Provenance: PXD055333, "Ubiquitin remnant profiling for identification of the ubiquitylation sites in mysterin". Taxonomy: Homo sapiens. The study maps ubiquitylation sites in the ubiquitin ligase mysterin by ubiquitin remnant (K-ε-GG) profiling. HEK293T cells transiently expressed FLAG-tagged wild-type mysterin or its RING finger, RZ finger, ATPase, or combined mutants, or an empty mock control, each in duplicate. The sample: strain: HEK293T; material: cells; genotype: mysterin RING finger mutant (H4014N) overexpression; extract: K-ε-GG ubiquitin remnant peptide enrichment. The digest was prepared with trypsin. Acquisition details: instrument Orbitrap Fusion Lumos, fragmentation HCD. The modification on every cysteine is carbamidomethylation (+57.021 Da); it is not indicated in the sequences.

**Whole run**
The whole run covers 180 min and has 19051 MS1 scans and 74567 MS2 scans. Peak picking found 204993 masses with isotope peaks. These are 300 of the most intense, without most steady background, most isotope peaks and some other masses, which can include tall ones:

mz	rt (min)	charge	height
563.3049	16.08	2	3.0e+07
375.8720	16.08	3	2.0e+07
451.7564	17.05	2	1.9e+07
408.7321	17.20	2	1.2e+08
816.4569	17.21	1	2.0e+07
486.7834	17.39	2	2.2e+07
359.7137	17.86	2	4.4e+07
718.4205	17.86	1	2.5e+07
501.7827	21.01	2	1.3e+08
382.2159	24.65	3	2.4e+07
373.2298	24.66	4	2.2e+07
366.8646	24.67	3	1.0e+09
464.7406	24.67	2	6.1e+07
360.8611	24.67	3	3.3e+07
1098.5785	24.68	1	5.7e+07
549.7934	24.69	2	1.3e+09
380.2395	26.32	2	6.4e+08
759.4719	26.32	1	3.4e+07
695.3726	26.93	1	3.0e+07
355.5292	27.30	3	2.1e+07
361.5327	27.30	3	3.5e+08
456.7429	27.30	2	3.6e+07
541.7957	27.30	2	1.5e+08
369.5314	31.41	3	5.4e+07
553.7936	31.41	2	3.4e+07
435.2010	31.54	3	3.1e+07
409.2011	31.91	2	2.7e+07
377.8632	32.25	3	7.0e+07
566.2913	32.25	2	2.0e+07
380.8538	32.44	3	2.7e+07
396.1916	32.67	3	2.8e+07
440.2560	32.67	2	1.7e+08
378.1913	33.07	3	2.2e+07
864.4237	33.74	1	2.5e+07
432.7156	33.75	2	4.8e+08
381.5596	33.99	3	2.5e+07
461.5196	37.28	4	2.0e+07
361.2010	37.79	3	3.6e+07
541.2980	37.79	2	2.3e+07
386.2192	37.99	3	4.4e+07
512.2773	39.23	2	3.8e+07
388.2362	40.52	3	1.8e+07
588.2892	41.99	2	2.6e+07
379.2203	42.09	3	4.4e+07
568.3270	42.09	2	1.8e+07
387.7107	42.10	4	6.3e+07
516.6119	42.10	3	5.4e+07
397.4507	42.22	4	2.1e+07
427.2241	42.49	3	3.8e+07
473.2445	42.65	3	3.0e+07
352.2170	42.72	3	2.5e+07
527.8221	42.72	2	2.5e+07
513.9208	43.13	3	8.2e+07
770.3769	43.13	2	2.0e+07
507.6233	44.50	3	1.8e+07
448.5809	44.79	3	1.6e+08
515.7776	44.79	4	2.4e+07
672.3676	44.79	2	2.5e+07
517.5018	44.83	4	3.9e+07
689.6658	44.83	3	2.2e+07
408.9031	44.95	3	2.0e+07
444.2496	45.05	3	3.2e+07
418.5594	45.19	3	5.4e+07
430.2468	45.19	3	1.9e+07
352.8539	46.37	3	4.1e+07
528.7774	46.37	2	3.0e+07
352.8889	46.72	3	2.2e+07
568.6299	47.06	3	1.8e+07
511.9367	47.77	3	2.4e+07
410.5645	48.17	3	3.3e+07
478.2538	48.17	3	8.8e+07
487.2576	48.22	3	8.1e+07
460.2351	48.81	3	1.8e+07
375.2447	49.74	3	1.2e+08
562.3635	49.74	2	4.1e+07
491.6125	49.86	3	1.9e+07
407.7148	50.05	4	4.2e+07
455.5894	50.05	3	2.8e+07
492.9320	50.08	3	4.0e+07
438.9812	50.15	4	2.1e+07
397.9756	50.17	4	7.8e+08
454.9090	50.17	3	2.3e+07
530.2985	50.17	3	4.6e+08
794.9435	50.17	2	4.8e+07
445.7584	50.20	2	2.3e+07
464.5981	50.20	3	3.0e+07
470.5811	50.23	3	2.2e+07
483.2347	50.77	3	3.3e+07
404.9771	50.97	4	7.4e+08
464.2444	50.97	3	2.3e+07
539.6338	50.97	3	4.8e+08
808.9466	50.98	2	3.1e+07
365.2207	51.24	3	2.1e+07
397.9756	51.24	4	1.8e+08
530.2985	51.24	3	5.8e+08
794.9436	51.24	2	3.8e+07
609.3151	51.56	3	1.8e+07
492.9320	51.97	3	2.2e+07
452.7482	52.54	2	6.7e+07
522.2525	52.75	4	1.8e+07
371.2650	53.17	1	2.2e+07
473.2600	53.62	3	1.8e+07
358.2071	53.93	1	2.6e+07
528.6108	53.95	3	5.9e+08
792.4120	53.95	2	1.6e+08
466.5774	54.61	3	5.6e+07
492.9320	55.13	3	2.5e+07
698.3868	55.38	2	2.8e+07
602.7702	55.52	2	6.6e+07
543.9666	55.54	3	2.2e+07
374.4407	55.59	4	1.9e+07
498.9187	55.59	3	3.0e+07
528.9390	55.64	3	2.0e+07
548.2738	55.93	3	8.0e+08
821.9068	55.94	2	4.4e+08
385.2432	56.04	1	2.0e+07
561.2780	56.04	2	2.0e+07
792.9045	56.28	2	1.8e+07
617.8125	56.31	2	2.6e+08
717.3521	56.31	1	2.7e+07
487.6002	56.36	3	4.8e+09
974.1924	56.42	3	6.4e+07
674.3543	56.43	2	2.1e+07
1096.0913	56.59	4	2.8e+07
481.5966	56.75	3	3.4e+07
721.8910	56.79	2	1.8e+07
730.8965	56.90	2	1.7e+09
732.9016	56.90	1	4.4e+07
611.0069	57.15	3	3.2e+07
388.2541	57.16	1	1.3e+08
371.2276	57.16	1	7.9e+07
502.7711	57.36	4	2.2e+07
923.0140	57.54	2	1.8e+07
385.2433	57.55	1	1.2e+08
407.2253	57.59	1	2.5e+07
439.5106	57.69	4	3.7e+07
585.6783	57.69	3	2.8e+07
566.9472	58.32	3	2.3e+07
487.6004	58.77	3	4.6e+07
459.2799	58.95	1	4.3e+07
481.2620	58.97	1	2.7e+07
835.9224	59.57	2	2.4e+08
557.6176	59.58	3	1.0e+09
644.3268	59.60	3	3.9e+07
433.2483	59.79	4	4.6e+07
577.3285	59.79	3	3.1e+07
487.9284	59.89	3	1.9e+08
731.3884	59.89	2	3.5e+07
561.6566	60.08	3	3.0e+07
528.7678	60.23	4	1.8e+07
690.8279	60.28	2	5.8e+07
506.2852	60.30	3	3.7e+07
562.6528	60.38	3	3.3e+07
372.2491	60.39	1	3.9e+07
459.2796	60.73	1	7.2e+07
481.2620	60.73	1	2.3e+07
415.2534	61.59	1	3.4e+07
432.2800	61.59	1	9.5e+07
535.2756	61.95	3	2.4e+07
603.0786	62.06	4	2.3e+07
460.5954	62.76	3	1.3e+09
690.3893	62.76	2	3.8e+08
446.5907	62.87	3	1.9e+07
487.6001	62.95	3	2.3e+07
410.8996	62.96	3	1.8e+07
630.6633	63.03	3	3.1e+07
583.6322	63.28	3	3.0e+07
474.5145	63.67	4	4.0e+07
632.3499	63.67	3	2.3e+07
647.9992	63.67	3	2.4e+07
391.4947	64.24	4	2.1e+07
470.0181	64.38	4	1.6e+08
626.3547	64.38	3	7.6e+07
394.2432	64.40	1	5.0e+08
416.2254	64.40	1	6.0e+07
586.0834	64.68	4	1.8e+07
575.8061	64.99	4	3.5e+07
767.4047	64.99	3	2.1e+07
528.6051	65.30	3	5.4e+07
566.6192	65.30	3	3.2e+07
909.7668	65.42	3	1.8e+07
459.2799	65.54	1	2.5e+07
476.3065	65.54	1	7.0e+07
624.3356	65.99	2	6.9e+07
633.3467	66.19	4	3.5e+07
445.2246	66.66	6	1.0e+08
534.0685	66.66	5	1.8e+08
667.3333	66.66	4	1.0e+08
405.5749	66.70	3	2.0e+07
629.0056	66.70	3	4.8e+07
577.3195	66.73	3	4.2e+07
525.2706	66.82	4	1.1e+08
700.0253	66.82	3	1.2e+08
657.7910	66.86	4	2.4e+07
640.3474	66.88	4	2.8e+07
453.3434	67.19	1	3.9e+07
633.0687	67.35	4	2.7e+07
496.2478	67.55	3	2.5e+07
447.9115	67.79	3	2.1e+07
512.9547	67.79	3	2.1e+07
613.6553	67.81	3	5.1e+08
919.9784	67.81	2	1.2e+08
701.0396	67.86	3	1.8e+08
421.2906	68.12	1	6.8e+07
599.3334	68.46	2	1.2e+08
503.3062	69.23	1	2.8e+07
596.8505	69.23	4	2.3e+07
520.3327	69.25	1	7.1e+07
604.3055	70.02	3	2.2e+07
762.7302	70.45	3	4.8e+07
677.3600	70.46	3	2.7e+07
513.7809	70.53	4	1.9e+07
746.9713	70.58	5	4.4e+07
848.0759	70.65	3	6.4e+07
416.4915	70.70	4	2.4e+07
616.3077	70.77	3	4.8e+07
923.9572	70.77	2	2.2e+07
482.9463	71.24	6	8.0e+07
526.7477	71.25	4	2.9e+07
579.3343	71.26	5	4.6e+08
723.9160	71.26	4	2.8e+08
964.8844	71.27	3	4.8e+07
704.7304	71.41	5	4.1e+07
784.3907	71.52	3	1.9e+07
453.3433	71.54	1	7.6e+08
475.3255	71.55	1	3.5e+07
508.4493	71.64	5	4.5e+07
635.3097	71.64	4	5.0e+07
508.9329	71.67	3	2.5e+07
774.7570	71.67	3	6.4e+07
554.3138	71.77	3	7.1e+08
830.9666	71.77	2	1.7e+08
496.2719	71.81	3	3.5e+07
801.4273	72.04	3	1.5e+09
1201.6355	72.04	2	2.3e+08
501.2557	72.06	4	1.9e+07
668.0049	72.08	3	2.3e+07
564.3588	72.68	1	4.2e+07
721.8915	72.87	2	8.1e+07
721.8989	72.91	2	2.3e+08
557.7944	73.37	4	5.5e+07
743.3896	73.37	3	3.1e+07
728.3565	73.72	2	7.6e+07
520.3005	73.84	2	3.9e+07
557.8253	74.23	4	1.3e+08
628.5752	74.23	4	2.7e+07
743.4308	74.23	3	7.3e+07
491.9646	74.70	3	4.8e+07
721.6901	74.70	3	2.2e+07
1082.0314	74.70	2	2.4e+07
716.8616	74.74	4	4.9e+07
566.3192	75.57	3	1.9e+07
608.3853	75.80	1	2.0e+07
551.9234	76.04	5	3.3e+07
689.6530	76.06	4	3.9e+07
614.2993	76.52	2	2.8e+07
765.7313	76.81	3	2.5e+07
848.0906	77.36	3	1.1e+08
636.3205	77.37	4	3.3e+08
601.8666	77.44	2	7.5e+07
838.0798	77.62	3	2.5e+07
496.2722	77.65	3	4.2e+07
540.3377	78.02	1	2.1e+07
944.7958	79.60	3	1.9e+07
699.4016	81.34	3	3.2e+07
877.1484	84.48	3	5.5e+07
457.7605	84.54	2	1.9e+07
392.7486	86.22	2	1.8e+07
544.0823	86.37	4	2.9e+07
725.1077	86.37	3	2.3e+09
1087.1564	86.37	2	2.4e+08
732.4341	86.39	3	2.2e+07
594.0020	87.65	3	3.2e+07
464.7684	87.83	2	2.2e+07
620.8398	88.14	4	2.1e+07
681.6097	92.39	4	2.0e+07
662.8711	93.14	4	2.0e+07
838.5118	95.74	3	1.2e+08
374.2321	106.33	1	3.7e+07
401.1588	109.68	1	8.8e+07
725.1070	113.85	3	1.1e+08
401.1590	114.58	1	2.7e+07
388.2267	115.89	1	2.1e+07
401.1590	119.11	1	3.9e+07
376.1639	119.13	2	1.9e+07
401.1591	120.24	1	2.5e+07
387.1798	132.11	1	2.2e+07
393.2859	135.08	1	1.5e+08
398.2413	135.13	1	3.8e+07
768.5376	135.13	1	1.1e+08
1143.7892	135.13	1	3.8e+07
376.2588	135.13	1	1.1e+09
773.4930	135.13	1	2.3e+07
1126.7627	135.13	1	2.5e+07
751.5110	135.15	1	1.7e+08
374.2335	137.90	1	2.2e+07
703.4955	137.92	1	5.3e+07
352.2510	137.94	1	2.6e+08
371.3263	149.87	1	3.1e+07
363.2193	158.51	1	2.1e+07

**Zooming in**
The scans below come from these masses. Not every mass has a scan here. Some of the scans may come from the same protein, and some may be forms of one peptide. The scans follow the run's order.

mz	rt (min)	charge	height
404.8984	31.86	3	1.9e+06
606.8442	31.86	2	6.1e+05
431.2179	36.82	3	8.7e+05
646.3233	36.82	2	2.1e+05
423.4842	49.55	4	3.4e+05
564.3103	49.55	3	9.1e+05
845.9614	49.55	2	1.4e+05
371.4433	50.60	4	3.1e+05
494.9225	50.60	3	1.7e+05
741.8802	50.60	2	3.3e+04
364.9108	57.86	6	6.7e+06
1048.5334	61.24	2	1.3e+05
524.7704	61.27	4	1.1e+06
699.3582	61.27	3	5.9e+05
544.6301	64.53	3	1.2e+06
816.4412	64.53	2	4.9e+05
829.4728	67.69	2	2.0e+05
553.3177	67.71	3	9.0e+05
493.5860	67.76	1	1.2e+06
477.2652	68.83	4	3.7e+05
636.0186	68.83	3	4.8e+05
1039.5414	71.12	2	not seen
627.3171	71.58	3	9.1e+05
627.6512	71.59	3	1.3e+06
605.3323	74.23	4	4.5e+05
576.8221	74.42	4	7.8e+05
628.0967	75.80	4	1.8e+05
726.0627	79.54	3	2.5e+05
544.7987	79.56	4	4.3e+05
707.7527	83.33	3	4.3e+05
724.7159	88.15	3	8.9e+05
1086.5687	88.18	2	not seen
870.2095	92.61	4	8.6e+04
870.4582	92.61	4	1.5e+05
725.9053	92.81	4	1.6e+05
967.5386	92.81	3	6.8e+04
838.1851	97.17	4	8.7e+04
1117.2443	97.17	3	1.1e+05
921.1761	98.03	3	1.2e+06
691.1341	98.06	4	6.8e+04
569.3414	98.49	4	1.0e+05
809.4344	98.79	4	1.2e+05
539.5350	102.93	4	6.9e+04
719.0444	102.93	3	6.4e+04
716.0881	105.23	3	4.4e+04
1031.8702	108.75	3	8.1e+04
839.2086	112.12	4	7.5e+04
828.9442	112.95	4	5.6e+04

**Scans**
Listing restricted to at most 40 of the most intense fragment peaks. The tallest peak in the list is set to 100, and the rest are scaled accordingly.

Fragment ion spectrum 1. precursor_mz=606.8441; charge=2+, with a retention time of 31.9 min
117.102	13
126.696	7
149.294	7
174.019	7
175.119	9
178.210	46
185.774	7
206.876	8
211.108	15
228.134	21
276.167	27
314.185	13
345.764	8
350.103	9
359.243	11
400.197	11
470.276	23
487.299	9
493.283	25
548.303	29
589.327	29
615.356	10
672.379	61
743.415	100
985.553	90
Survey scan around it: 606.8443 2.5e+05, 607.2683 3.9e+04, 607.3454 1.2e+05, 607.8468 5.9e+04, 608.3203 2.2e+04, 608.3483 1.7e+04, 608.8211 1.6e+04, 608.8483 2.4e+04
Proposed peptides:
- VQK(gg)AGQQALR (99%)
Marked peaks:
117.102	13	?
126.696	7	?
149.294	7	?
174.019	7	?
175.119	9	y1
178.210	46	?
185.774	7	?
206.876	8	?
211.108	15	b2-NH3
228.134	21	b2
276.167	27	?
314.185	13	int(K(gg)A)
345.764	8	?
350.103	9	?
359.243	11	y3
400.197	11	?
470.276	23	b3
487.299	9	y4
493.283	25	y8++
548.303	29	?
589.327	29	?
615.356	10	y5
672.379	61	y6
743.415	100	y7
985.553	90	y8

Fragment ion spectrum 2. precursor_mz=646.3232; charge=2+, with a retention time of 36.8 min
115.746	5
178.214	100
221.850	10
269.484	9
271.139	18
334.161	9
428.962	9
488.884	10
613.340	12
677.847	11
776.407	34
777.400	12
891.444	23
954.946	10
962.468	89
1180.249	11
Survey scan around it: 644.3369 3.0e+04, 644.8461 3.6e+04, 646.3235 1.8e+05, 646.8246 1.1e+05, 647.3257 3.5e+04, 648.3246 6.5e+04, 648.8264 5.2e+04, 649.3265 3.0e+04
Proposed peptides:
- SK(gg)ADYTSHLR (90%)
Marked peaks:
115.746	5	?
178.214	100	?
221.850	10	?
269.484	9	?
271.139	18	?
334.161	9	?
428.962	9	?
488.884	10	?
613.340	12	y5
677.847	11	?
776.407	34	y6
777.400	12	?
891.444	23	y7
954.946	10	?
962.468	89	y8
1180.249	11	?

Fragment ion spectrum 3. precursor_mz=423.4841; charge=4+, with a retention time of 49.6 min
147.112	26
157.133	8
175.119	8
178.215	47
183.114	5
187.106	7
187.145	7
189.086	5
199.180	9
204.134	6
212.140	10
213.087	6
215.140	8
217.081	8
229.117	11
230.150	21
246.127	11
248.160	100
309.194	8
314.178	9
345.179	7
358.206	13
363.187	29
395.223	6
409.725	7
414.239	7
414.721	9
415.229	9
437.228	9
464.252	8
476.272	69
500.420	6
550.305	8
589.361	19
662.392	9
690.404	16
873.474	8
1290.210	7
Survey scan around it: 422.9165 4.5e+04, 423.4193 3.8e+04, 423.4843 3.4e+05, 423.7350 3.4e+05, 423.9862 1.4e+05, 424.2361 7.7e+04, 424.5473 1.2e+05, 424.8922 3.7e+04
Proposed peptides:
- KTQK(gg)CLQTLLDTK (95%)
- K(gg)TQKCLQTLLDTK (5%)
Positional isomers that this scan does not fully resolve.
Marked peaks (first sequence):
147.112	26	y1
157.133	8	?
175.119	8	?
178.215	47	?
183.114	5	?
187.106	7	?
187.145	7	int(TL-CO)
189.086	5	int(DT-CO)
199.180	9	?
204.134	6	?
212.140	10	b2-H2O
213.087	6	?
215.140	8	int(TL)
217.081	8	int(DT)
229.117	11	int(LD)
230.150	21	b2
246.127	11	?
248.160	100	y2
309.194	8	?
314.178	9	?
345.179	7	y3-H2O
358.206	13	b3
363.187	29	y3
395.223	6	?
409.725	7	?
414.239	7	?
414.721	9	?
415.229	9	?
437.228	9	b6++
464.252	8	?
476.272	69	y4
500.420	6	?
550.305	8	?
589.361	19	y5
662.392	9	?
690.404	16	y6
873.474	8	b6
1290.210	7	?

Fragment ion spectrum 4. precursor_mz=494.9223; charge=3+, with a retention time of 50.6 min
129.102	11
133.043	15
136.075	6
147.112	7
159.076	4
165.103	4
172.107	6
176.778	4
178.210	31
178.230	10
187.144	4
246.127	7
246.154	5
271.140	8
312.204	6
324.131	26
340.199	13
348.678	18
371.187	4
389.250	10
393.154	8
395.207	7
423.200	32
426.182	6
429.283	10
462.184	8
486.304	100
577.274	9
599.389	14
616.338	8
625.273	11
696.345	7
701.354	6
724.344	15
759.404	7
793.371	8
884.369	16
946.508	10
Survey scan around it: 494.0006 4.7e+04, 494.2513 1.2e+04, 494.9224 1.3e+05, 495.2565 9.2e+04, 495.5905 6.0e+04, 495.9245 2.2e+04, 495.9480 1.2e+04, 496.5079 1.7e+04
Proposed peptides:
- GEHVPGFCLPK(gg)K (98%)
Marked peaks:
129.102	11	y1-H2O
133.043	15	imm C(cam)
136.075	6	?
147.112	7	y1
159.076	4	a2
165.103	4	?
172.107	6	?
176.778	4	?
178.210	31	?
178.230	10	?
187.144	4	?
246.127	7	?
246.154	5	?
271.140	8	?
312.204	6	int(PK(gg)-CO)
324.131	26	b3
340.199	13	int(PK(gg))
348.678	18	?
371.187	4	?
389.250	10	y2
393.154	8	?
395.207	7	a4
423.200	32	b4
426.182	6	?
429.283	10	?
462.184	8	int(PGFC)
486.304	100	y3
577.274	9	b6
599.389	14	y4
616.338	8	?
625.273	11	?
696.345	7	a7
701.354	6	?
724.344	15	b7
759.404	7	?
793.371	8	?
884.369	16	b8
946.508	10	?

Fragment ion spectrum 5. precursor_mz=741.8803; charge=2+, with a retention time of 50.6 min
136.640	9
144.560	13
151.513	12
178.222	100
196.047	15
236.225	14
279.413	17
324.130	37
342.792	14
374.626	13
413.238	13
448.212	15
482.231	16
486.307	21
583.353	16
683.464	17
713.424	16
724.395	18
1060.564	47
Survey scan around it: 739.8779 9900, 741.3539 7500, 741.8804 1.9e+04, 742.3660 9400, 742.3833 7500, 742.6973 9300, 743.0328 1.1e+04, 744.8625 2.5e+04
Proposed peptides:
- GEHVPGFCLPK(gg)K (70%)
- GEHVPGFCLPKK(gg) (20%)
Positional isomers that this scan does not fully resolve.
Marked peaks (first sequence):
136.640	9	?
144.560	13	?
151.513	12	?
178.222	100	?
196.047	15	?
236.225	14	?
279.413	17	?
324.130	37	b3
342.792	14	?
374.626	13	?
413.238	13	?
448.212	15	?
482.231	16	?
486.307	21	y3
583.353	16	?
683.464	17	?
713.424	16	?
724.395	18	?
1060.564	47	y8

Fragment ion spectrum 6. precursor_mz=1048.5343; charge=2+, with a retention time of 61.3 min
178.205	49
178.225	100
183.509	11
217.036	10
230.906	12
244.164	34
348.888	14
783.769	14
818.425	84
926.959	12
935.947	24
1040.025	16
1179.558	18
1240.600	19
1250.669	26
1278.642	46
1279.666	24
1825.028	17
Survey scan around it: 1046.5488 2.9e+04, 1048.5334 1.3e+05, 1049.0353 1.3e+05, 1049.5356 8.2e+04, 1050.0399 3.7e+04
Proposed peptides:
- LIGNESK(gg)GEHVPGFCLPK (60%)
- other (40%)
Marked peaks:
178.205	49	?
178.225	100	?
183.509	11	?
217.036	10	?
230.906	12	?
244.164	34	y2
348.888	14	?
783.769	14	?
818.425	84	y7
926.959	12	b16++
935.947	24	?
1040.025	16	parent-NH3++
1179.558	18	b10
1240.600	19	y11
1250.669	26	?
1278.642	46	b11
1279.666	24	?
1825.028	17	?

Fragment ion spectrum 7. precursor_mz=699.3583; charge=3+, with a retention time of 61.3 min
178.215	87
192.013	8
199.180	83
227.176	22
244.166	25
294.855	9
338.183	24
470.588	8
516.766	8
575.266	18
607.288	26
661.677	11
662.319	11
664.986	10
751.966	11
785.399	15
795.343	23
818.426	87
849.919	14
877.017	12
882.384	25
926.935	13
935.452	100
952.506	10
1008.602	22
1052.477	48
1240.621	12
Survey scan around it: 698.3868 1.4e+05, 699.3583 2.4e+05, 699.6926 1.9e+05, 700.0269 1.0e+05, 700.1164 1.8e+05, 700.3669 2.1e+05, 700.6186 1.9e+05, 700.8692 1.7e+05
Proposed peptides:
- LIGNESK(gg)GEHVPGFCLPK (90%)
Marked peaks:
178.215	87	?
192.013	8	?
199.180	83	a2
227.176	22	b2
244.166	25	y2
294.855	9	?
338.183	24	?
470.588	8	?
516.766	8	?
575.266	18	int(PGFCL)
607.288	26	?
661.677	11	?
662.319	11	?
664.986	10	?
751.966	11	?
785.399	15	y13++
795.343	23	?
818.426	87	y7
849.919	14	y14++
877.017	12	?
882.384	25	?
926.935	13	y16-NH3++
935.452	100	y16++
952.506	10	?
1008.602	22	?
1052.477	48	?
1240.621	12	y11

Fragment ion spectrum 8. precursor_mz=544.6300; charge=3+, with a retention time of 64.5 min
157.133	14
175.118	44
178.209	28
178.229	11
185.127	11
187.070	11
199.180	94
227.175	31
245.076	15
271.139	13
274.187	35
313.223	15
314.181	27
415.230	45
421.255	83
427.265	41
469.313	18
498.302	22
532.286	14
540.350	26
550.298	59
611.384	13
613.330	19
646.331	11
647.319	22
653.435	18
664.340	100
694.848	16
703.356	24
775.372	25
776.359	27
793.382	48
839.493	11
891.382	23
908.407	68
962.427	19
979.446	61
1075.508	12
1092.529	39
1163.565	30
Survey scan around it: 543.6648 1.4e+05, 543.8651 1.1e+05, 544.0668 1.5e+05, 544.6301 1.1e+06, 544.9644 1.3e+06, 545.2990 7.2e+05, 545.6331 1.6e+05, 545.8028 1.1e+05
Proposed peptides:
- ILK(gg)ALADENEFVR (99%)
Marked peaks:
157.133	14	int(AL-CO)
175.118	44	y1
178.209	28	?
178.229	11	?
185.127	11	int(AL)
187.070	11	int(AD)
199.180	94	a2
227.175	31	b2
245.076	15	int(DE)
271.139	13	?
274.187	35	y2
313.223	15	?
314.181	27	int(K(gg)A)
415.230	45	?
421.255	83	y3
427.265	41	int(LK(gg)A)
469.313	18	b3
498.302	22	int(K(gg)ALA)
532.286	14	y4-H2O
540.350	26	b4
550.298	59	y4
611.384	13	?
613.330	19	?
646.331	11	y5-H2O
647.319	22	y5-NH3
653.435	18	b5
664.340	100	y5
694.848	16	y11-NH3++
703.356	24	y11++
775.372	25	y6-H2O
776.359	27	y6-NH3
793.382	48	y6
839.493	11	b7
891.382	23	y7-NH3
908.407	68	y7
962.427	19	y8-NH3
979.446	61	y8
1075.508	12	y9-NH3
1092.529	39	y9
1163.565	30	y10

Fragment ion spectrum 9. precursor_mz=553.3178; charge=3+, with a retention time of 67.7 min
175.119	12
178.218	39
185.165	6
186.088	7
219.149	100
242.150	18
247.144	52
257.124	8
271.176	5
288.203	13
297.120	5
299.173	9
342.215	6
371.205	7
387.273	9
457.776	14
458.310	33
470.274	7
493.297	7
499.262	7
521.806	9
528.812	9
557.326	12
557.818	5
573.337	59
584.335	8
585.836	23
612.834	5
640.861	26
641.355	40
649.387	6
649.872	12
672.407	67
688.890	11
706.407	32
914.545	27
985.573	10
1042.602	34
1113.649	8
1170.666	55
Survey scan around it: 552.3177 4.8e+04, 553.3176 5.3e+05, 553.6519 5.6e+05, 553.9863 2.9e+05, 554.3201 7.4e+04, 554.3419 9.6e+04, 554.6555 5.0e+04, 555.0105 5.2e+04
Proposed peptides:
- FVIQGAGAK(gg)VDAVIR (99%)
Marked peaks:
175.119	12	y1
178.218	39	?
185.165	6	?
186.088	7	int(QG)
219.149	100	a2
242.150	18	int(IQ)
247.144	52	b2
257.124	8	int(QGA)
271.176	5	y2-NH3
288.203	13	y2
297.120	5	?
299.173	9	int(IQG)
342.215	6	b3-H2O
371.205	7	int(GAK(gg))
387.273	9	y3
457.776	14	y7++
458.310	33	y4
470.274	7	b4-H2O
493.297	7	y8++
499.262	7	?
521.806	9	y9++
528.812	9	?
557.326	12	y10++
557.818	5	?
573.337	59	y5
584.335	8	?
585.836	23	y11++
612.834	5	?
640.861	26	y12-H2O++
641.355	40	y12-NH3++
649.387	6	?
649.872	12	y12++
672.407	67	y6
688.890	11	?
706.407	32	y13++
914.545	27	y7
985.573	10	y8
1042.602	34	y9
1113.649	8	y10
1170.666	55	y11

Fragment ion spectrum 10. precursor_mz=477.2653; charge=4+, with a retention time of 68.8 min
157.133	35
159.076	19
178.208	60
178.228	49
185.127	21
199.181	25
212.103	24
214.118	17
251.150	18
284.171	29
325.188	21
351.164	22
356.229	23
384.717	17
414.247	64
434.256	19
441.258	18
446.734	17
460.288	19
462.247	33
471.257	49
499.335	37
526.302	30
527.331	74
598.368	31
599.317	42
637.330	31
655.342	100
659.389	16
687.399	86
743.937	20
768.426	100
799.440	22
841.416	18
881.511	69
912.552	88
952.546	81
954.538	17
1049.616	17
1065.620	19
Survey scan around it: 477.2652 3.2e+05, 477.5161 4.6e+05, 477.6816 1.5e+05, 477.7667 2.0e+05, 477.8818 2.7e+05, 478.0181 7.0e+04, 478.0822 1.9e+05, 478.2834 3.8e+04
Proposed peptides:
- K(gg)LDAGNQLALIEELHK (99%)
Marked peaks:
157.133	35	int(LA-CO)
159.076	19	?
178.208	60	?
178.228	49	?
185.127	21	int(LA)
199.181	25	?
212.103	24	?
214.118	17	?
251.150	18	int(LH)
284.171	29	y2
325.188	21	?
351.164	22	?
356.229	23	b2
384.717	17	y6++
414.247	64	?
434.256	19	?
441.258	18	y7++
446.734	17	?
460.288	19	?
462.247	33	?
471.257	49	b3
499.335	37	?
526.302	30	y4
527.331	74	?
598.368	31	?
599.317	42	b5
637.330	31	y5-H2O
655.342	100	y5
659.389	16	?
687.399	86	?
743.937	20	?
768.426	100	y6
799.440	22	?
841.416	18	b7
881.511	69	y7
912.552	88	?
952.546	81	y8
954.538	17	?
1049.616	17	?
1065.620	19	y9

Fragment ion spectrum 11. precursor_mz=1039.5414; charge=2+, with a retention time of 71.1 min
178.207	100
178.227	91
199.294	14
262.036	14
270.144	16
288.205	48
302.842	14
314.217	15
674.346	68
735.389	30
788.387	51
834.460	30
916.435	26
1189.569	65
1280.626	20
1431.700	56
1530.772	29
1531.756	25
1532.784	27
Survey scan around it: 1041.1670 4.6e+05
Proposed peptides:
- LSSLFVK(gg)CLQNPSSDIR (90%)
Marked peaks:
178.207	100	?
178.227	91	?
199.294	14	?
262.036	14	?
270.144	16	b3-H2O
288.205	48	y2
302.842	14	?
314.217	15	?
674.346	68	y6
735.389	30	?
788.387	51	y7
834.460	30	?
916.435	26	y8
1189.569	65	y10
1280.626	20	?
1431.700	56	y11
1530.772	29	y12
1531.756	25	?
1532.784	27	?

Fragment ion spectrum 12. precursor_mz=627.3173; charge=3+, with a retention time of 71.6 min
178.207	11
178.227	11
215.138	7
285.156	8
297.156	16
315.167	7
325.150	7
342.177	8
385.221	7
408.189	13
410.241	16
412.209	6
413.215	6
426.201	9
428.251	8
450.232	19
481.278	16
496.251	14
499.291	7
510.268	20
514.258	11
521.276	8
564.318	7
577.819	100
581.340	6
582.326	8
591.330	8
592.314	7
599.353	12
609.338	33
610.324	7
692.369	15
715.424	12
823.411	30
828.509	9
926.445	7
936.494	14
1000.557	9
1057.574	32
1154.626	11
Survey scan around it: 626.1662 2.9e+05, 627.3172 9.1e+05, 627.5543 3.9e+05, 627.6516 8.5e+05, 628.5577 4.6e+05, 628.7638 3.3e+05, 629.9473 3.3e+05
Proposed peptides:
- QGVCIGLSEIMK(gg)STSR (90%)
Marked peaks:
178.207	11	?
178.227	11	?
215.138	7	?
285.156	8	b3
297.156	16	?
315.167	7	?
325.150	7	?
342.177	8	?
385.221	7	?
408.189	13	?
410.241	16	?
412.209	6	y6++
413.215	6	?
426.201	9	?
428.251	8	?
450.232	19	y4
481.278	16	?
496.251	14	?
499.291	7	?
510.268	20	?
514.258	11	?
521.276	8	?
564.318	7	?
577.819	100	?
581.340	6	?
582.326	8	?
591.330	8	?
592.314	7	?
599.353	12	?
609.338	33	?
610.324	7	?
692.369	15	y5
715.424	12	?
823.411	30	y6
828.509	9	?
926.445	7	b9-H2O
936.494	14	y7
1000.557	9	?
1057.574	32	?
1154.626	11	?

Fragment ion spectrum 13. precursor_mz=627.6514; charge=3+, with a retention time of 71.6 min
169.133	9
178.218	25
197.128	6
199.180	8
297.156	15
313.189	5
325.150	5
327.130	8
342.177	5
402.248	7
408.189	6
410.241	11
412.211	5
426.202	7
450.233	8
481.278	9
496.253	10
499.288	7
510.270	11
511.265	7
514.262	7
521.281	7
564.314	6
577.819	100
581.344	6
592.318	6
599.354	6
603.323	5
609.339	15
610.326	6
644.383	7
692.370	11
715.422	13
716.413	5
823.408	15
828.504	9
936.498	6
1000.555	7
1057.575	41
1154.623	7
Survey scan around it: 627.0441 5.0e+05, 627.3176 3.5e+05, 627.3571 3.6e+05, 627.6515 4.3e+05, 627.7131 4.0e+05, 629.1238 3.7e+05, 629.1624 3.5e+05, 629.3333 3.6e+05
Proposed peptides:
- QGVCIGLSEIMK(gg)STSR with an M+1 precursor (85%)
- other (15%)
Marked peaks:
169.133	9	?
178.218	25	?
197.128	6	?
199.180	8	?
297.156	15	?
313.189	5	?
325.150	5	?
327.130	8	?
342.177	5	?
402.248	7	?
408.189	6	?
410.241	11	?
412.211	5	y6++
426.202	7	?
450.233	8	y4
481.278	9	?
496.253	10	?
499.288	7	?
510.270	11	?
511.265	7	?
514.262	7	?
521.281	7	?
564.314	6	?
577.819	100	?
581.344	6	?
592.318	6	?
599.354	6	?
603.323	5	?
609.339	15	?
610.326	6	?
644.383	7	?
692.370	11	y5
715.422	13	?
716.413	5	?
823.408	15	y6
828.504	9	?
936.498	6	y7
1000.555	7	?
1057.575	41	?
1154.623	7	?

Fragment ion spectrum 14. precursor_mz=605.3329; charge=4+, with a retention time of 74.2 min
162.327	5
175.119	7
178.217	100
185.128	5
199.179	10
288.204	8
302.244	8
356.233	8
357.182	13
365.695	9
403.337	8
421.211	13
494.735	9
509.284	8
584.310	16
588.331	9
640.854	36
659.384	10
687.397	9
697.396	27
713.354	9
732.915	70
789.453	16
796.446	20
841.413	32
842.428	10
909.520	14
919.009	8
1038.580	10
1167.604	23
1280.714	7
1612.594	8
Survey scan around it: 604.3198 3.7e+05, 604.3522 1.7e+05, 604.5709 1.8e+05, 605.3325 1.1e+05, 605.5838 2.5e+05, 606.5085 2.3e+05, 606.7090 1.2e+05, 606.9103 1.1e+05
Compared with scan 10, the neutral mass is about 512.27 Da heavier. The peaks in common include that scan's b2 and b7. Shifted by that mass, divided by the ion's charge: scan 10's y2 to 796.45 (y5 here), y4 to 1038.58 (y7 here), y5 to 1167.60 (y8 here), y6 to 1280.71 (y9 here), y6++ to 640.85 (y9++ here).
Proposed peptides:
- K(gg)LDAGNQLALIEELHK(gg)EIR (85%)
- other (15%)
Marked peaks:
162.327	5	?
175.119	7	y1
178.217	100	?
185.128	5	int(LA)
199.179	10	?
288.204	8	y2
302.244	8	?
356.233	8	b2
357.182	13	b6++
365.695	9	?
403.337	8	?
421.211	13	b7++
494.735	9	?
509.284	8	?
584.310	16	y8++
588.331	9	?
640.854	36	y9++
659.384	10	y4
687.397	9	?
697.396	27	y10++
713.354	9	b6
732.915	70	y11++
789.453	16	y12++
796.446	20	y5
841.413	32	b7
842.428	10	?
909.520	14	y6
919.009	8	?
1038.580	10	y7
1167.604	23	y8
1280.714	7	y9
1612.594	8	?

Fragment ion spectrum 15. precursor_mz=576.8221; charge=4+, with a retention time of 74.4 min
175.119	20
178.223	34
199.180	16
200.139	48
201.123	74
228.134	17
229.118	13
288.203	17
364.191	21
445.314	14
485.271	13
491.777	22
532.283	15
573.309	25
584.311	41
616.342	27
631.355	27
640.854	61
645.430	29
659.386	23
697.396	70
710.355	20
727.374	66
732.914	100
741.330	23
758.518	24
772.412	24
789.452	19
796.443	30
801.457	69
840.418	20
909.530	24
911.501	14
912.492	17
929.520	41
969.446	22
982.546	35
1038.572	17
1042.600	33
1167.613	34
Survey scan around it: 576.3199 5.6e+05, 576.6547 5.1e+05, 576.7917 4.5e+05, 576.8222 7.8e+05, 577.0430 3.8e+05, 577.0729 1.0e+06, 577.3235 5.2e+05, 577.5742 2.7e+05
Against scan 14, this peptide measures about 114.04 Da lighter. The peaks in common include scan 14's y6, y7, y8, y8++, y9++, y10++, y11++ and y12++. Moved by the same mass, divided by the ion's charge: that scan's b7 to 727.37, b7++ to 364.19.
Proposed peptides:
- KLDAGNQLALIEELHK(gg)EIR (99%)
Marked peaks:
175.119	20	y1
178.223	34	?
199.180	16	?
200.139	48	?
201.123	74	int(LD-CO)
228.134	17	?
229.118	13	int(LD)
288.203	17	y2
364.191	21	b7++
445.314	14	?
485.271	13	b5
491.777	22	?
532.283	15	?
573.309	25	?
584.311	41	y8++
616.342	27	?
631.355	27	?
640.854	61	y9++
645.430	29	?
659.386	23	y4
697.396	70	y10++
710.355	20	b7-NH3
727.374	66	b7
732.914	100	y11++
741.330	23	?
758.518	24	?
772.412	24	?
789.452	19	y12++
796.443	30	y5
801.457	69	?
840.418	20	?
909.530	24	y6
911.501	14	b9
912.492	17	?
929.520	41	?
969.446	22	?
982.546	35	?
1038.572	17	y7
1042.600	33	?
1167.613	34	y8

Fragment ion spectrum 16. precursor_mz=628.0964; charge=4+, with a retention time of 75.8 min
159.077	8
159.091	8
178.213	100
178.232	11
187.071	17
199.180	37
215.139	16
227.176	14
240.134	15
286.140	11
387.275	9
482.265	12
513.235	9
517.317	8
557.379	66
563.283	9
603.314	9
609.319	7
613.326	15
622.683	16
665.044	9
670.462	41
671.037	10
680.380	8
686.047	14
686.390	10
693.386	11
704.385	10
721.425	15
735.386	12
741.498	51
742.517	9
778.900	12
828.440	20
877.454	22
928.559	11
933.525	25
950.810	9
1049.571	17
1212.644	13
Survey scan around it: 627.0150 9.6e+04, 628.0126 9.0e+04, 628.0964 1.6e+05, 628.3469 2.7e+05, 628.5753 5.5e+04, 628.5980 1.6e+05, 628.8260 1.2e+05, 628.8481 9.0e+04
Proposed peptides:
- EGVLTGSPEQKEEAAK(gg)ALGLVIR (80%)
- EGVLTGSPEQK(gg)EEAAKALGLVIR (10%)
Positional isomers that this scan does not fully resolve.
Marked peaks (first sequence):
159.077	8	a2
159.091	8	?
178.213	100	?
178.232	11	?
187.071	17	b2
199.180	37	?
215.139	16	?
227.176	14	?
240.134	15	?
286.140	11	b3
387.275	9	y3
482.265	12	b5-H2O
513.235	9	?
517.317	8	?
557.379	66	y5
563.283	9	?
603.314	9	?
609.319	7	?
613.326	15	?
622.683	16	y16+++
665.044	9	?
670.462	41	y6
671.037	10	?
680.380	8	?
686.047	14	?
686.390	10	?
693.386	11	?
704.385	10	y19+++
721.425	15	?
735.386	12	?
741.498	51	y7
742.517	9	?
778.900	12	?
828.440	20	?
877.454	22	?
928.559	11	?
933.525	25	y16++
950.810	9	?
1049.571	17	?
1212.644	13	?

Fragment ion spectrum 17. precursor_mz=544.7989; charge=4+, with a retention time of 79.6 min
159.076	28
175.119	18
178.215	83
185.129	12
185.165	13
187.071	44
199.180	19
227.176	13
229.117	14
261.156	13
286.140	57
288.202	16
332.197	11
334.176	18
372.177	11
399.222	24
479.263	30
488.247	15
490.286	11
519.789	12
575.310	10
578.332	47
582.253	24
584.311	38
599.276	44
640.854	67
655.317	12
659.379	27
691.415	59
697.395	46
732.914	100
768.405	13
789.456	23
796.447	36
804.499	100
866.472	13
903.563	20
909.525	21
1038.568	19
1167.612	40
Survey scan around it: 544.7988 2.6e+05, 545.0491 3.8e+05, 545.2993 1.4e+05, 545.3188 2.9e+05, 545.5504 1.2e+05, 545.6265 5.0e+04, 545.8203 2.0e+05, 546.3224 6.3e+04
Against scan 15, the neutral mass is about 128.09 Da lighter. Shared peaks include that scan's y6, y7, y8, y8++, y9++, y10++, y11++ and y12++. Moved by the same mass: scan 15's b7 to 599.28 (b6 here).
Proposed peptides:
- LDAGNQLALIEELHK(gg)EIR (99%)
Marked peaks:
159.076	28	?
175.119	18	y1
178.215	83	?
185.129	12	int(LA)
185.165	13	?
187.071	44	?
199.180	19	int(LI-CO)
227.176	13	int(LI)
229.117	14	b2
261.156	13	?
286.140	57	?
288.202	16	y2
332.197	11	?
334.176	18	?
372.177	11	int(IEE)
399.222	24	?
479.263	30	?
488.247	15	?
490.286	11	?
519.789	12	y7++
575.310	10	y8-H2O++
578.332	47	?
582.253	24	b6-NH3
584.311	38	y8++
599.276	44	b6
640.854	67	y9++
655.317	12	?
659.379	27	y4
691.415	59	?
697.395	46	y10++
732.914	100	y11++
768.405	13	?
789.456	23	y12++
796.447	36	y5
804.499	100	?
866.472	13	?
903.563	20	?
909.525	21	y6
1038.568	19	y7
1167.612	40	y8
Probably mixed in: DAVLLVFANK (2+, m/z 545.32): b2 187.07, y2 261.16, b3 286.14, b4 399.22, y4 479.26, y5 578.33, y6 691.42, y7 804.50, y8 903.56

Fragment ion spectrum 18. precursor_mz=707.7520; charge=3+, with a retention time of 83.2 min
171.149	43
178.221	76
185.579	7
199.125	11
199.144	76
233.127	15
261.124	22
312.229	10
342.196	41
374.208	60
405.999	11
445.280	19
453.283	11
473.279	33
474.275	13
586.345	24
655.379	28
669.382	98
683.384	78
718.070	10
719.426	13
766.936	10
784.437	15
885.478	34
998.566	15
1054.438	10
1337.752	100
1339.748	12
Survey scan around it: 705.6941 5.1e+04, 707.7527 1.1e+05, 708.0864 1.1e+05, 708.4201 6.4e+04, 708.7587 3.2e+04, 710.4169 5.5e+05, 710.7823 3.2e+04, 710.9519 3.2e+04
Proposed peptides:
- VVLPYLVPK(gg)LTTPPVNTR (90%)
Marked peaks:
171.149	43	a2
178.221	76	?
185.579	7	?
199.125	11	?
199.144	76	b2
233.127	15	int(PY-CO)
261.124	22	int(PY)
312.229	10	b3
342.196	41	y6++
374.208	60	int(LPY)
405.999	11	?
445.280	19	?
453.283	11	int(PK(gg)L)
473.279	33	int(VLPY)
474.275	13	?
586.345	24	?
655.379	28	int(PK(gg)LTT)
669.382	98	y11++
683.384	78	y6
718.070	10	?
719.426	13	?
766.936	10	y13-NH3++
784.437	15	y7
885.478	34	y8
998.566	15	y9
1054.438	10	?
1337.752	100	y11
1339.748	12	?

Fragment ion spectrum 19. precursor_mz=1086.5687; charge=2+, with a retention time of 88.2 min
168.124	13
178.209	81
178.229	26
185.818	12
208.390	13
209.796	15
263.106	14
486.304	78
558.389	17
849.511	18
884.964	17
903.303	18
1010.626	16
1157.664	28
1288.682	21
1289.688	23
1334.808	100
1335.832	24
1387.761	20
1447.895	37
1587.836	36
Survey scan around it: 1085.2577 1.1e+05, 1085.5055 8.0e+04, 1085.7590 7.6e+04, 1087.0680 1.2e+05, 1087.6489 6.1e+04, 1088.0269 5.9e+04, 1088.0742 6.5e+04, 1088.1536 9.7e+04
Proposed peptides:
- SGAAQGLAEVMAGLGVEK(gg)LEK (45%)
- SGAAQGLAEVMAGLGVEKLEK(gg) (15%)
- other (40%)
Positional isomers that this scan does not fully resolve.
Marked peaks (first sequence):
168.124	13	?
178.209	81	?
178.229	26	?
185.818	12	?
208.390	13	?
209.796	15	?
263.106	14	?
486.304	78	?
558.389	17	?
849.511	18	?
884.964	17	?
903.303	18	?
1010.626	16	?
1157.664	28	y10
1288.682	21	y11
1289.688	23	y11 isotope
1334.808	100	?
1335.832	24	?
1387.761	20	y12
1447.895	37	?
1587.836	36	y14

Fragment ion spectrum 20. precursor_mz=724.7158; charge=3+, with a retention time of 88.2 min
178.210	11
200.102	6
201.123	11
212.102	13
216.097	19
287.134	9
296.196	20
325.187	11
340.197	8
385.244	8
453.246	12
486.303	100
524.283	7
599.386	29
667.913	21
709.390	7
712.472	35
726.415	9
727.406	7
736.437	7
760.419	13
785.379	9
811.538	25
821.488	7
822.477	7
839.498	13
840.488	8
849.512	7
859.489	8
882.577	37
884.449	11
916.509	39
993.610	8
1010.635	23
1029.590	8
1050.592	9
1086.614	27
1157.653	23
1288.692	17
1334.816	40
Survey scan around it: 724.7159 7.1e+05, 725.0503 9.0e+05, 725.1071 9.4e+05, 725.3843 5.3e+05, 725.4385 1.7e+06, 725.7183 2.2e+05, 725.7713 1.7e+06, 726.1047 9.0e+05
Proposed peptides:
- SGAAQGLAEVMAGLGVEK(gg)LEK (90%)
- SGAAQGLAEVMAGLGVEKLEK(gg) (10%)
Positional isomers that this scan does not fully resolve.
Marked peaks (first sequence):
178.210	11	?
200.102	6	int(GAA)
201.123	11	?
212.102	13	?
216.097	19	b3
287.134	9	b4
296.196	20	?
325.187	11	?
340.197	8	?
385.244	8	?
453.246	12	?
486.303	100	?
524.283	7	?
599.386	29	?
667.913	21	?
709.390	7	?
712.472	35	?
726.415	9	?
727.406	7	?
736.437	7	?
760.419	13	y5
785.379	9	b9
811.538	25	?
821.488	7	?
822.477	7	?
839.498	13	?
840.488	8	?
849.512	7	?
859.489	8	y6
882.577	37	?
884.449	11	b10
916.509	39	y7
993.610	8	?
1010.635	23	?
1029.590	8	y8
1050.592	9	?
1086.614	27	y9
1157.653	23	y10
1288.692	17	y11
1334.816	40	?

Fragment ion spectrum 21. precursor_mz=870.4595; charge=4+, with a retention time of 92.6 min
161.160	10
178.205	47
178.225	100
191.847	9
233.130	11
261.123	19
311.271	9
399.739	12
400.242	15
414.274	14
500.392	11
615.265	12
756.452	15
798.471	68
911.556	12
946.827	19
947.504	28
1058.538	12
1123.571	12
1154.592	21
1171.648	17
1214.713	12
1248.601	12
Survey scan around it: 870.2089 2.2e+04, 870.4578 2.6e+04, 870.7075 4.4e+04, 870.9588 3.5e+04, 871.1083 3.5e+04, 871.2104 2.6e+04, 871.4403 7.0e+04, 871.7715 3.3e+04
Proposed peptides:
- KMAAQIIGNMYSLTDQK(gg)DLAPYLPSVTPGLK with an M+1 precursor (55%)
- other (45%)
Marked peaks:
161.160	10	?
178.205	47	?
178.225	100	?
191.847	9	?
233.130	11	?
261.123	19	?
311.271	9	?
399.739	12	y8++
400.242	15	y8++ isotope
414.274	14	y4
500.392	11	?
615.265	12	?
756.452	15	b7
798.471	68	y8
911.556	12	y9
946.827	19	?
947.504	28	?
1058.538	12	b10
1123.571	12	?
1154.592	21	?
1171.648	17	?
1214.713	12	?
1248.601	12	?

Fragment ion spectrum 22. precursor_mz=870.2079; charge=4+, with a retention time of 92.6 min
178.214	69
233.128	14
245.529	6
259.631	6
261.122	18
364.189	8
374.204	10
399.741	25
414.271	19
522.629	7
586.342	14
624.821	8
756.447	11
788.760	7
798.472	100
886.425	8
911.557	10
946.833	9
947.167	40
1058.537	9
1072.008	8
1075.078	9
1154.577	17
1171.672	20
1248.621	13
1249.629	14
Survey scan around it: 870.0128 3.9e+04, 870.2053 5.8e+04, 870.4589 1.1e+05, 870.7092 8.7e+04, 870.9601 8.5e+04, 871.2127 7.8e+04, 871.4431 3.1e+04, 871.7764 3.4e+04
Proposed peptides:
- KMAAQIIGNMYSLTDQK(gg)DLAPYLPSVTPGLK (50%)
- K(gg)MAAQIIGNMYSLTDQKDLAPYLPSVTPGLK (5%)
- other (45%)
Positional isomers that this scan does not fully resolve.
Marked peaks (first sequence):
178.214	69	?
233.128	14	int(PY-CO)
245.529	6	?
259.631	6	?
261.122	18	int(PY)
364.189	8	int(YSL)
374.204	10	?
399.741	25	y8++
414.271	19	y4
522.629	7	?
586.342	14	y11++
624.821	8	?
756.447	11	b7
788.760	7	?
798.472	100	y8
886.425	8	?
911.557	10	y9
946.833	9	?
947.167	40	?
1058.537	9	?
1072.008	8	?
1075.078	9	?
1154.577	17	?
1171.672	20	y11
1248.621	13	?
1249.629	14	?

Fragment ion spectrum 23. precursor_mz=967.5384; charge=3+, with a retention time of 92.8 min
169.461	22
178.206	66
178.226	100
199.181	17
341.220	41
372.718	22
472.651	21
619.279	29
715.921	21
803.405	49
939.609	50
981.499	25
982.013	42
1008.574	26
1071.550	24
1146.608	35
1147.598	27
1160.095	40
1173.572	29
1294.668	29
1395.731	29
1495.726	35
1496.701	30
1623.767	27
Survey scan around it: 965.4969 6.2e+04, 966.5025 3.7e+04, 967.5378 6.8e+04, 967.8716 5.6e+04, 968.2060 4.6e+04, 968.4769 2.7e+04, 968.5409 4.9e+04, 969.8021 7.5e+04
Proposed peptides:
- VGIALKPFLPQLQTTFTK(gg)ALQDSNR (90%)
Marked peaks:
169.461	22	?
178.206	66	?
178.226	100	?
199.181	17	?
341.220	41	b4
372.718	22	?
472.651	21	?
619.279	29	y5
715.921	21	?
803.405	49	y7
939.609	50	b9
981.499	25	y16++
982.013	42	?
1008.574	26	?
1071.550	24	?
1146.608	35	y9
1147.598	27	?
1160.095	40	y19++
1173.572	29	?
1294.668	29	?
1395.731	29	?
1495.726	35	y12
1496.701	30	?
1623.767	27	?

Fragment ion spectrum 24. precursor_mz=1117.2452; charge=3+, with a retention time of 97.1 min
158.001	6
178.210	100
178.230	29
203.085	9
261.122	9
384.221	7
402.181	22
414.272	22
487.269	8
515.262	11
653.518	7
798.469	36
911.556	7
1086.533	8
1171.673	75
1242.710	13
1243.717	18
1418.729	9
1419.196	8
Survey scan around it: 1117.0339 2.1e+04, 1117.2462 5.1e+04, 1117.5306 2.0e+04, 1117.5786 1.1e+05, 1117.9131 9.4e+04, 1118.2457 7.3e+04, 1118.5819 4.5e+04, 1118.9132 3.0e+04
Proposed peptides:
- MAAQIIGNMYSLTDQK(gg)DLAPYLPSVTPGLK (90%)
Marked peaks:
158.001	6	?
178.210	100	?
178.230	29	?
203.085	9	b2
261.122	9	int(PY)
384.221	7	int(AAQI)
402.181	22	b4
414.272	22	y4
487.269	8	a5
515.262	11	b5
653.518	7	?
798.469	36	y8
911.556	7	y9
1086.533	8	?
1171.673	75	y11
1242.710	13	y12
1243.717	18	y12 isotope
1418.729	9	?
1419.196	8	?

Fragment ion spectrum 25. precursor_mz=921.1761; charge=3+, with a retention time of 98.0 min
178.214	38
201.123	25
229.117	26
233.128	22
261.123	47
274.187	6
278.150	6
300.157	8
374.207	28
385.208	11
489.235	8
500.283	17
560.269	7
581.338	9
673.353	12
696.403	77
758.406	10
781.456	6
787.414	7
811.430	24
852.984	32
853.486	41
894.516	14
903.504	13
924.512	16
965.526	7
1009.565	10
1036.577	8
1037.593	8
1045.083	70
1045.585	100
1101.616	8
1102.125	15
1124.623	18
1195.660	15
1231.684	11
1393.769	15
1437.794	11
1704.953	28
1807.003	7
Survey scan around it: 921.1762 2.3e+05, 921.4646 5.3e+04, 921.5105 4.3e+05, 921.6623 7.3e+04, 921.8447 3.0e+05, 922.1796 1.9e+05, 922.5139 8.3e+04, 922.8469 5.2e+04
Proposed peptides:
- DLAPYLPSVTPGLK(gg)ASLLDPVPEVR (99%)
Marked peaks:
178.214	38	?
201.123	25	a2
229.117	26	b2
233.128	22	int(PY-CO)
261.123	47	int(PY)
274.187	6	y2
278.150	6	?
300.157	8	b3
374.207	28	int(PYL)
385.208	11	int(PSVT)
489.235	8	?
500.283	17	y4
560.269	7	b5
581.338	9	y5-H2O
673.353	12	b6
696.403	77	y6
758.406	10	?
781.456	6	?
787.414	7	?
811.430	24	y7
852.984	32	y15++
853.486	41	y15++ isotope
894.516	14	?
903.504	13	y16++
924.512	16	y8
965.526	7	?
1009.565	10	?
1036.577	8	y19-NH3++
1037.593	8	y9
1045.083	70	y19++
1045.585	100	y19++ isotope
1101.616	8	y20++
1102.125	15	y20++ isotope
1124.623	18	y10
1195.660	15	y11
1231.684	11	y22++
1393.769	15	?
1437.794	11	y12
1704.953	28	y15
1807.003	7	?

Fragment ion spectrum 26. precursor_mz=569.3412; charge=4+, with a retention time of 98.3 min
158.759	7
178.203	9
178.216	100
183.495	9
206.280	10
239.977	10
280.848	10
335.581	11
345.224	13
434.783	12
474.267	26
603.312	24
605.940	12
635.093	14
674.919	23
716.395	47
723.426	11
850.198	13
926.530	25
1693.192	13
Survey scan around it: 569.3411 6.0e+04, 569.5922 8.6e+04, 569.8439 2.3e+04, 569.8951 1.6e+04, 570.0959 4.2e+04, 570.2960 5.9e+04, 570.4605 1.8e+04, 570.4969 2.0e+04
Proposed peptides:
- K(gg)LGEKILPEIIPILEEGLR (55%)
- KLGEK(gg)ILPEIIPILEEGLR (35%)
Positional isomers that this scan does not fully resolve.
Marked peaks (first sequence):
158.759	7	?
178.203	9	?
178.216	100	?
183.495	9	?
206.280	10	?
239.977	10	?
280.848	10	?
335.581	11	?
345.224	13	y3
434.783	12	?
474.267	26	y4
603.312	24	y5
605.940	12	?
635.093	14	?
674.919	23	b11++
716.395	47	y6
723.426	11	?
850.198	13	?
926.530	25	y8
1693.192	13	?

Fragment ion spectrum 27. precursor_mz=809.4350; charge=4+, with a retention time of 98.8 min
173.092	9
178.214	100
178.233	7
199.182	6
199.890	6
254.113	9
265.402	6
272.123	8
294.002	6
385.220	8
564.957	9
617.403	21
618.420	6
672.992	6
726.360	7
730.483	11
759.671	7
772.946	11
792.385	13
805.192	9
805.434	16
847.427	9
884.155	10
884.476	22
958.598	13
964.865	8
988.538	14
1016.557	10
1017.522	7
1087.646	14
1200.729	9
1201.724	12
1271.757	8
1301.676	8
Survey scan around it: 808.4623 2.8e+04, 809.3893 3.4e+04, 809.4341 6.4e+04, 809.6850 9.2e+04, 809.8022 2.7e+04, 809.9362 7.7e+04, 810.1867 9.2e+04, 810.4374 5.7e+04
Proposed peptides:
- EAAAK(gg)TFEQLHSTIGHQALEDILPFLLK (90%)
Marked peaks:
173.092	9	a2
178.214	100	?
178.233	7	?
199.182	6	?
199.890	6	?
254.113	9	b3-H2O
265.402	6	?
272.123	8	b3
294.002	6	?
385.220	8	int(AAK(gg))
564.957	9	?
617.403	21	y5
618.420	6	?
672.992	6	?
726.360	7	?
730.483	11	y6
759.671	7	?
772.946	11	?
792.385	13	?
805.192	9	parent-NH3++++
805.434	16	?
847.427	9	?
884.155	10	y23+++
884.476	22	?
958.598	13	y8
964.865	8	y24+++
988.538	14	y25+++
1016.557	10	y18++
1017.522	7	?
1087.646	14	y9
1200.729	9	y10
1201.724	12	y10 isotope
1271.757	8	y11
1301.676	8	?

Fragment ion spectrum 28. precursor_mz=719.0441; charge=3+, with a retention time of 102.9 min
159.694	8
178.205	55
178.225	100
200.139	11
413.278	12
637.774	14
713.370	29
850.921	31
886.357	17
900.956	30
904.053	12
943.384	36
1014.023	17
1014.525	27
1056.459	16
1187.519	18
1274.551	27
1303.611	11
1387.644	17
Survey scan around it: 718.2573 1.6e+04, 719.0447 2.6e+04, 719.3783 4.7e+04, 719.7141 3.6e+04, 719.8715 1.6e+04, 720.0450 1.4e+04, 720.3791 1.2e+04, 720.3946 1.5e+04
Proposed peptides:
- KNIVSLLLSMLGHDEDNTR (90%)
Marked peaks:
159.694	8	?
178.205	55	?
178.225	100	?
200.139	11	?
413.278	12	int(IVSL)
637.774	14	y11++
713.370	29	parent-NH3+++
850.921	31	y15++
886.357	17	y7
900.956	30	?
904.053	12	?
943.384	36	y8
1014.023	17	y18++
1014.525	27	y18++ isotope
1056.459	16	y9
1187.519	18	y10
1274.551	27	y11
1303.611	11	?
1387.644	17	y12

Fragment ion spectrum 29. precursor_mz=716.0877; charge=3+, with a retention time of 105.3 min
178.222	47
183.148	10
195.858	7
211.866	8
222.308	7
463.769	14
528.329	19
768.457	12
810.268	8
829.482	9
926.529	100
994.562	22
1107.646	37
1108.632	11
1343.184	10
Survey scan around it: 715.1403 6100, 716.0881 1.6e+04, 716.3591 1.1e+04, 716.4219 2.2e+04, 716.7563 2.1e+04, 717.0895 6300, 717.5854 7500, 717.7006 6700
Proposed peptides:
- LGEK(gg)ILPEIIPILEEGLR (90%)
Marked peaks:
178.222	47	?
183.148	10	?
195.858	7	?
211.866	8	?
222.308	7	?
463.769	14	y8++
528.329	19	?
768.457	12	b6
810.268	8	?
829.482	9	y7
926.529	100	y8
994.562	22	b8
1107.646	37	b9
1108.632	11	?
1343.184	10	?

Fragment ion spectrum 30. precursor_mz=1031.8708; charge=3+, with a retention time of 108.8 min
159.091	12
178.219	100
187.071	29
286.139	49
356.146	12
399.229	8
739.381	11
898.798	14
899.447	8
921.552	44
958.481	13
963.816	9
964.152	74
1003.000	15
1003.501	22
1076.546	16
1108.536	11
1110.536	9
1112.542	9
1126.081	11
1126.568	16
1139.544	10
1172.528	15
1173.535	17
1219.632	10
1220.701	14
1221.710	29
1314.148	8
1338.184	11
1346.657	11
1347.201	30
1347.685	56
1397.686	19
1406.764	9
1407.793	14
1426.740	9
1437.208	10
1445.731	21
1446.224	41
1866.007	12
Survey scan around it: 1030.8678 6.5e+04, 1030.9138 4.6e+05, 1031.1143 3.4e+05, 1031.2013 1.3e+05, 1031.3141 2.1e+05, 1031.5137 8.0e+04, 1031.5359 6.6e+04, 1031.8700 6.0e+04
Proposed peptides: none found

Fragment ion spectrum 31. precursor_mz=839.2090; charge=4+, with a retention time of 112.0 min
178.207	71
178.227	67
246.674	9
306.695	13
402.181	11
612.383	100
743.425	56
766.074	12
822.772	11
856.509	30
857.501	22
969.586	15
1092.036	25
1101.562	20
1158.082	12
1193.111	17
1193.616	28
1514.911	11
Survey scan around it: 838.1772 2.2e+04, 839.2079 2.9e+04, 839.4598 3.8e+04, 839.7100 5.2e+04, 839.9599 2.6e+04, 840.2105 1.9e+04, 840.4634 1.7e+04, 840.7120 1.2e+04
Proposed peptides:
- CLQTLLDTK(gg)FVHFIDAPSLALIMPIVQR (60%)
- other (40%)
Marked peaks:
178.207	71	?
178.227	67	?
246.674	9	?
306.695	13	y5++
402.181	11	b3
612.383	100	y5
743.425	56	y6
766.074	12	?
822.772	11	?
856.509	30	y7
857.501	22	?
969.586	15	y8
1092.036	25	?
1101.562	20	?
1158.082	12	?
1193.111	17	b20++
1193.616	28	b20++ isotope
1514.911	11	?

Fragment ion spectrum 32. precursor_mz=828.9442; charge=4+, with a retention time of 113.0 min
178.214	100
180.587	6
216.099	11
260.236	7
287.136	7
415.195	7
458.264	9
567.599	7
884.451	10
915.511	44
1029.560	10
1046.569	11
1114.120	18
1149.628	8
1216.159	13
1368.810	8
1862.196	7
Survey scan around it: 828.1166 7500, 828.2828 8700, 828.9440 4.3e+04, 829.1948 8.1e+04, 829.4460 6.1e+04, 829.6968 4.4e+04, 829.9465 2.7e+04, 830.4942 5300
Proposed peptides:
- SGAAQGLAEVMAGLGVEKLEK(gg)LMPEIVATASK (45%)
- SGAAQGLAEVMAGLGVEK(gg)LEKLMPEIVATASK (45%)
Positional isomers that this scan does not fully resolve.
Marked peaks (first sequence):
178.214	100	?
180.587	6	?
216.099	11	b3
260.236	7	?
287.136	7	b4
415.195	7	b5
458.264	9	y9++
567.599	7	?
884.451	10	b10
915.511	44	y9
1029.560	10	?
1046.569	11	y10
1114.120	18	y20++
1149.628	8	y21++
1216.159	13	?
1368.810	8	?
1862.196	7	?

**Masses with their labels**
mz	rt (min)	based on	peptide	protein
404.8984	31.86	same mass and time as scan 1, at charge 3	VQK(gg)AGQQALR	GCN1
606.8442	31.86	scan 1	VQK(gg)AGQQALR	GCN1
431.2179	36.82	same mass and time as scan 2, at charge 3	SK(gg)ADYTSHLR	GCN1
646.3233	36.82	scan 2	SK(gg)ADYTSHLR	GCN1
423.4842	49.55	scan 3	KTQK(gg)CLQTLLDTK (site uncertain)	GCN1
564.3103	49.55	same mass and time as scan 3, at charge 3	KTQK(gg)CLQTLLDTK (site uncertain)	GCN1
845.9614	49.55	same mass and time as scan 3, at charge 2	KTQK(gg)CLQTLLDTK (site uncertain)	GCN1
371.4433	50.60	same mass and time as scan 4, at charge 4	GEHVPGFCLPK(gg)K	GCN1
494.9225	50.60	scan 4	GEHVPGFCLPK(gg)K	GCN1
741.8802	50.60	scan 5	GEHVPGFCLPK(gg)K (site uncertain)	GCN1
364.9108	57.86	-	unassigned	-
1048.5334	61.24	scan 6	LIGNESK(gg)GEHVPGFCLPK (uncertain)	GCN1, if the peptide is right
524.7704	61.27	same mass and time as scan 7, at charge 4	LIGNESK(gg)GEHVPGFCLPK	GCN1
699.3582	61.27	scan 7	LIGNESK(gg)GEHVPGFCLPK	GCN1
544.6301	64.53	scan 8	ILK(gg)ALADENEFVR	GCN1
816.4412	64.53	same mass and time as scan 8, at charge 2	ILK(gg)ALADENEFVR	GCN1
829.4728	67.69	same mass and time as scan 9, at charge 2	FVIQGAGAK(gg)VDAVIR	GCN1
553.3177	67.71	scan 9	FVIQGAGAK(gg)VDAVIR	GCN1
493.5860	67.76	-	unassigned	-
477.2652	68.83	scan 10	K(gg)LDAGNQLALIEELHK	GCN1
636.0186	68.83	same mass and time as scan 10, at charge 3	K(gg)LDAGNQLALIEELHK	GCN1
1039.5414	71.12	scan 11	LSSLFVK(gg)CLQNPSSDIR	GCN1
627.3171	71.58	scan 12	QGVCIGLSEIMK(gg)STSR	GCN1
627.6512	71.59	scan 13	QGVCIGLSEIMK(gg)STSR with an M+1 precursor	GCN1
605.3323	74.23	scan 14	K(gg)LDAGNQLALIEELHK(gg)EIR	GCN1
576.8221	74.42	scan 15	KLDAGNQLALIEELHK(gg)EIR	GCN1
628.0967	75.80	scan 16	EGVLTGSPEQKEEAAK(gg)ALGLVIR (site uncertain)	GCN1
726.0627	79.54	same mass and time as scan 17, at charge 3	LDAGNQLALIEELHK(gg)EIR	GCN1
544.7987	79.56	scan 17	LDAGNQLALIEELHK(gg)EIR	GCN1
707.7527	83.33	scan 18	VVLPYLVPK(gg)LTTPPVNTR	GCN1
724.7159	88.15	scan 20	SGAAQGLAEVMAGLGVEK(gg)LEK (site uncertain)	GCN1
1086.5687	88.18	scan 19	SGAAQGLAEVMAGLGVEK(gg)LEK (only a guess)	GCN1, if the peptide is right
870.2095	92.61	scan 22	KMAAQIIGNMYSLTDQK(gg)DLAPYLPSVTPGLK (uncertain)	GCN1, if the peptide is right
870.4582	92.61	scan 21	KMAAQIIGNMYSLTDQK(gg)DLAPYLPSVTPGLK with an M+1 precursor (uncertain)	GCN1, if the peptide is right
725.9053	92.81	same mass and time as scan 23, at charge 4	VGIALKPFLPQLQTTFTK(gg)ALQDSNR	GCN1
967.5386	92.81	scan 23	VGIALKPFLPQLQTTFTK(gg)ALQDSNR	GCN1
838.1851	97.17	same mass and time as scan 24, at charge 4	MAAQIIGNMYSLTDQK(gg)DLAPYLPSVTPGLK	GCN1
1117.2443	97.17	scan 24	MAAQIIGNMYSLTDQK(gg)DLAPYLPSVTPGLK	GCN1
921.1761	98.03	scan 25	DLAPYLPSVTPGLK(gg)ASLLDPVPEVR	GCN1
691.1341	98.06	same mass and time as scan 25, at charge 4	DLAPYLPSVTPGLK(gg)ASLLDPVPEVR	GCN1
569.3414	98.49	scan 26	K(gg)LGEKILPEIIPILEEGLR (site uncertain)	GCN1
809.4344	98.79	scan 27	EAAAK(gg)TFEQLHSTIGHQALEDILPFLLK	GCN1
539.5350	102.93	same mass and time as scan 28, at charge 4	KNIVSLLLSMLGHDEDNTR	GCN1
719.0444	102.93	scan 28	KNIVSLLLSMLGHDEDNTR	GCN1
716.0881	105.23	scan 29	LGEK(gg)ILPEIIPILEEGLR	GCN1
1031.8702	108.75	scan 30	unassigned	-
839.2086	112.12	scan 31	CLQTLLDTK(gg)FVHFIDAPSLALIMPIVQR (uncertain)	GCN1, if the peptide is right
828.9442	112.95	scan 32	SGAAQGLAEVMAGLGVEKLEK(gg)LMPEIVATASK (site uncertain)	GCN1

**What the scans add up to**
- Scans 1, 2, 3, 4, 5, 7, 8, 9, 10, 11, 12, 13, 14, 15, 16, 17, 18, 20, 23, 24, 25, 26, 27, 28, 29 and 32: 23 peptides of Stalled ribosome sensor GCN1 (GCN1, Q92616). These scans cover residues 1554-1563, 1591-1603, 1634-1674, 1714-1745, 1782-1794, 1955-1973, 1981-1996, 2023-2050, 2075-2092, 2182-2191, 2222-2259, 2270-2292, 2337-2361, 2410-2443 and 2551-2567 of its 2671 residues. Scans 6, 19, 21, 22 and 31 may belong here too.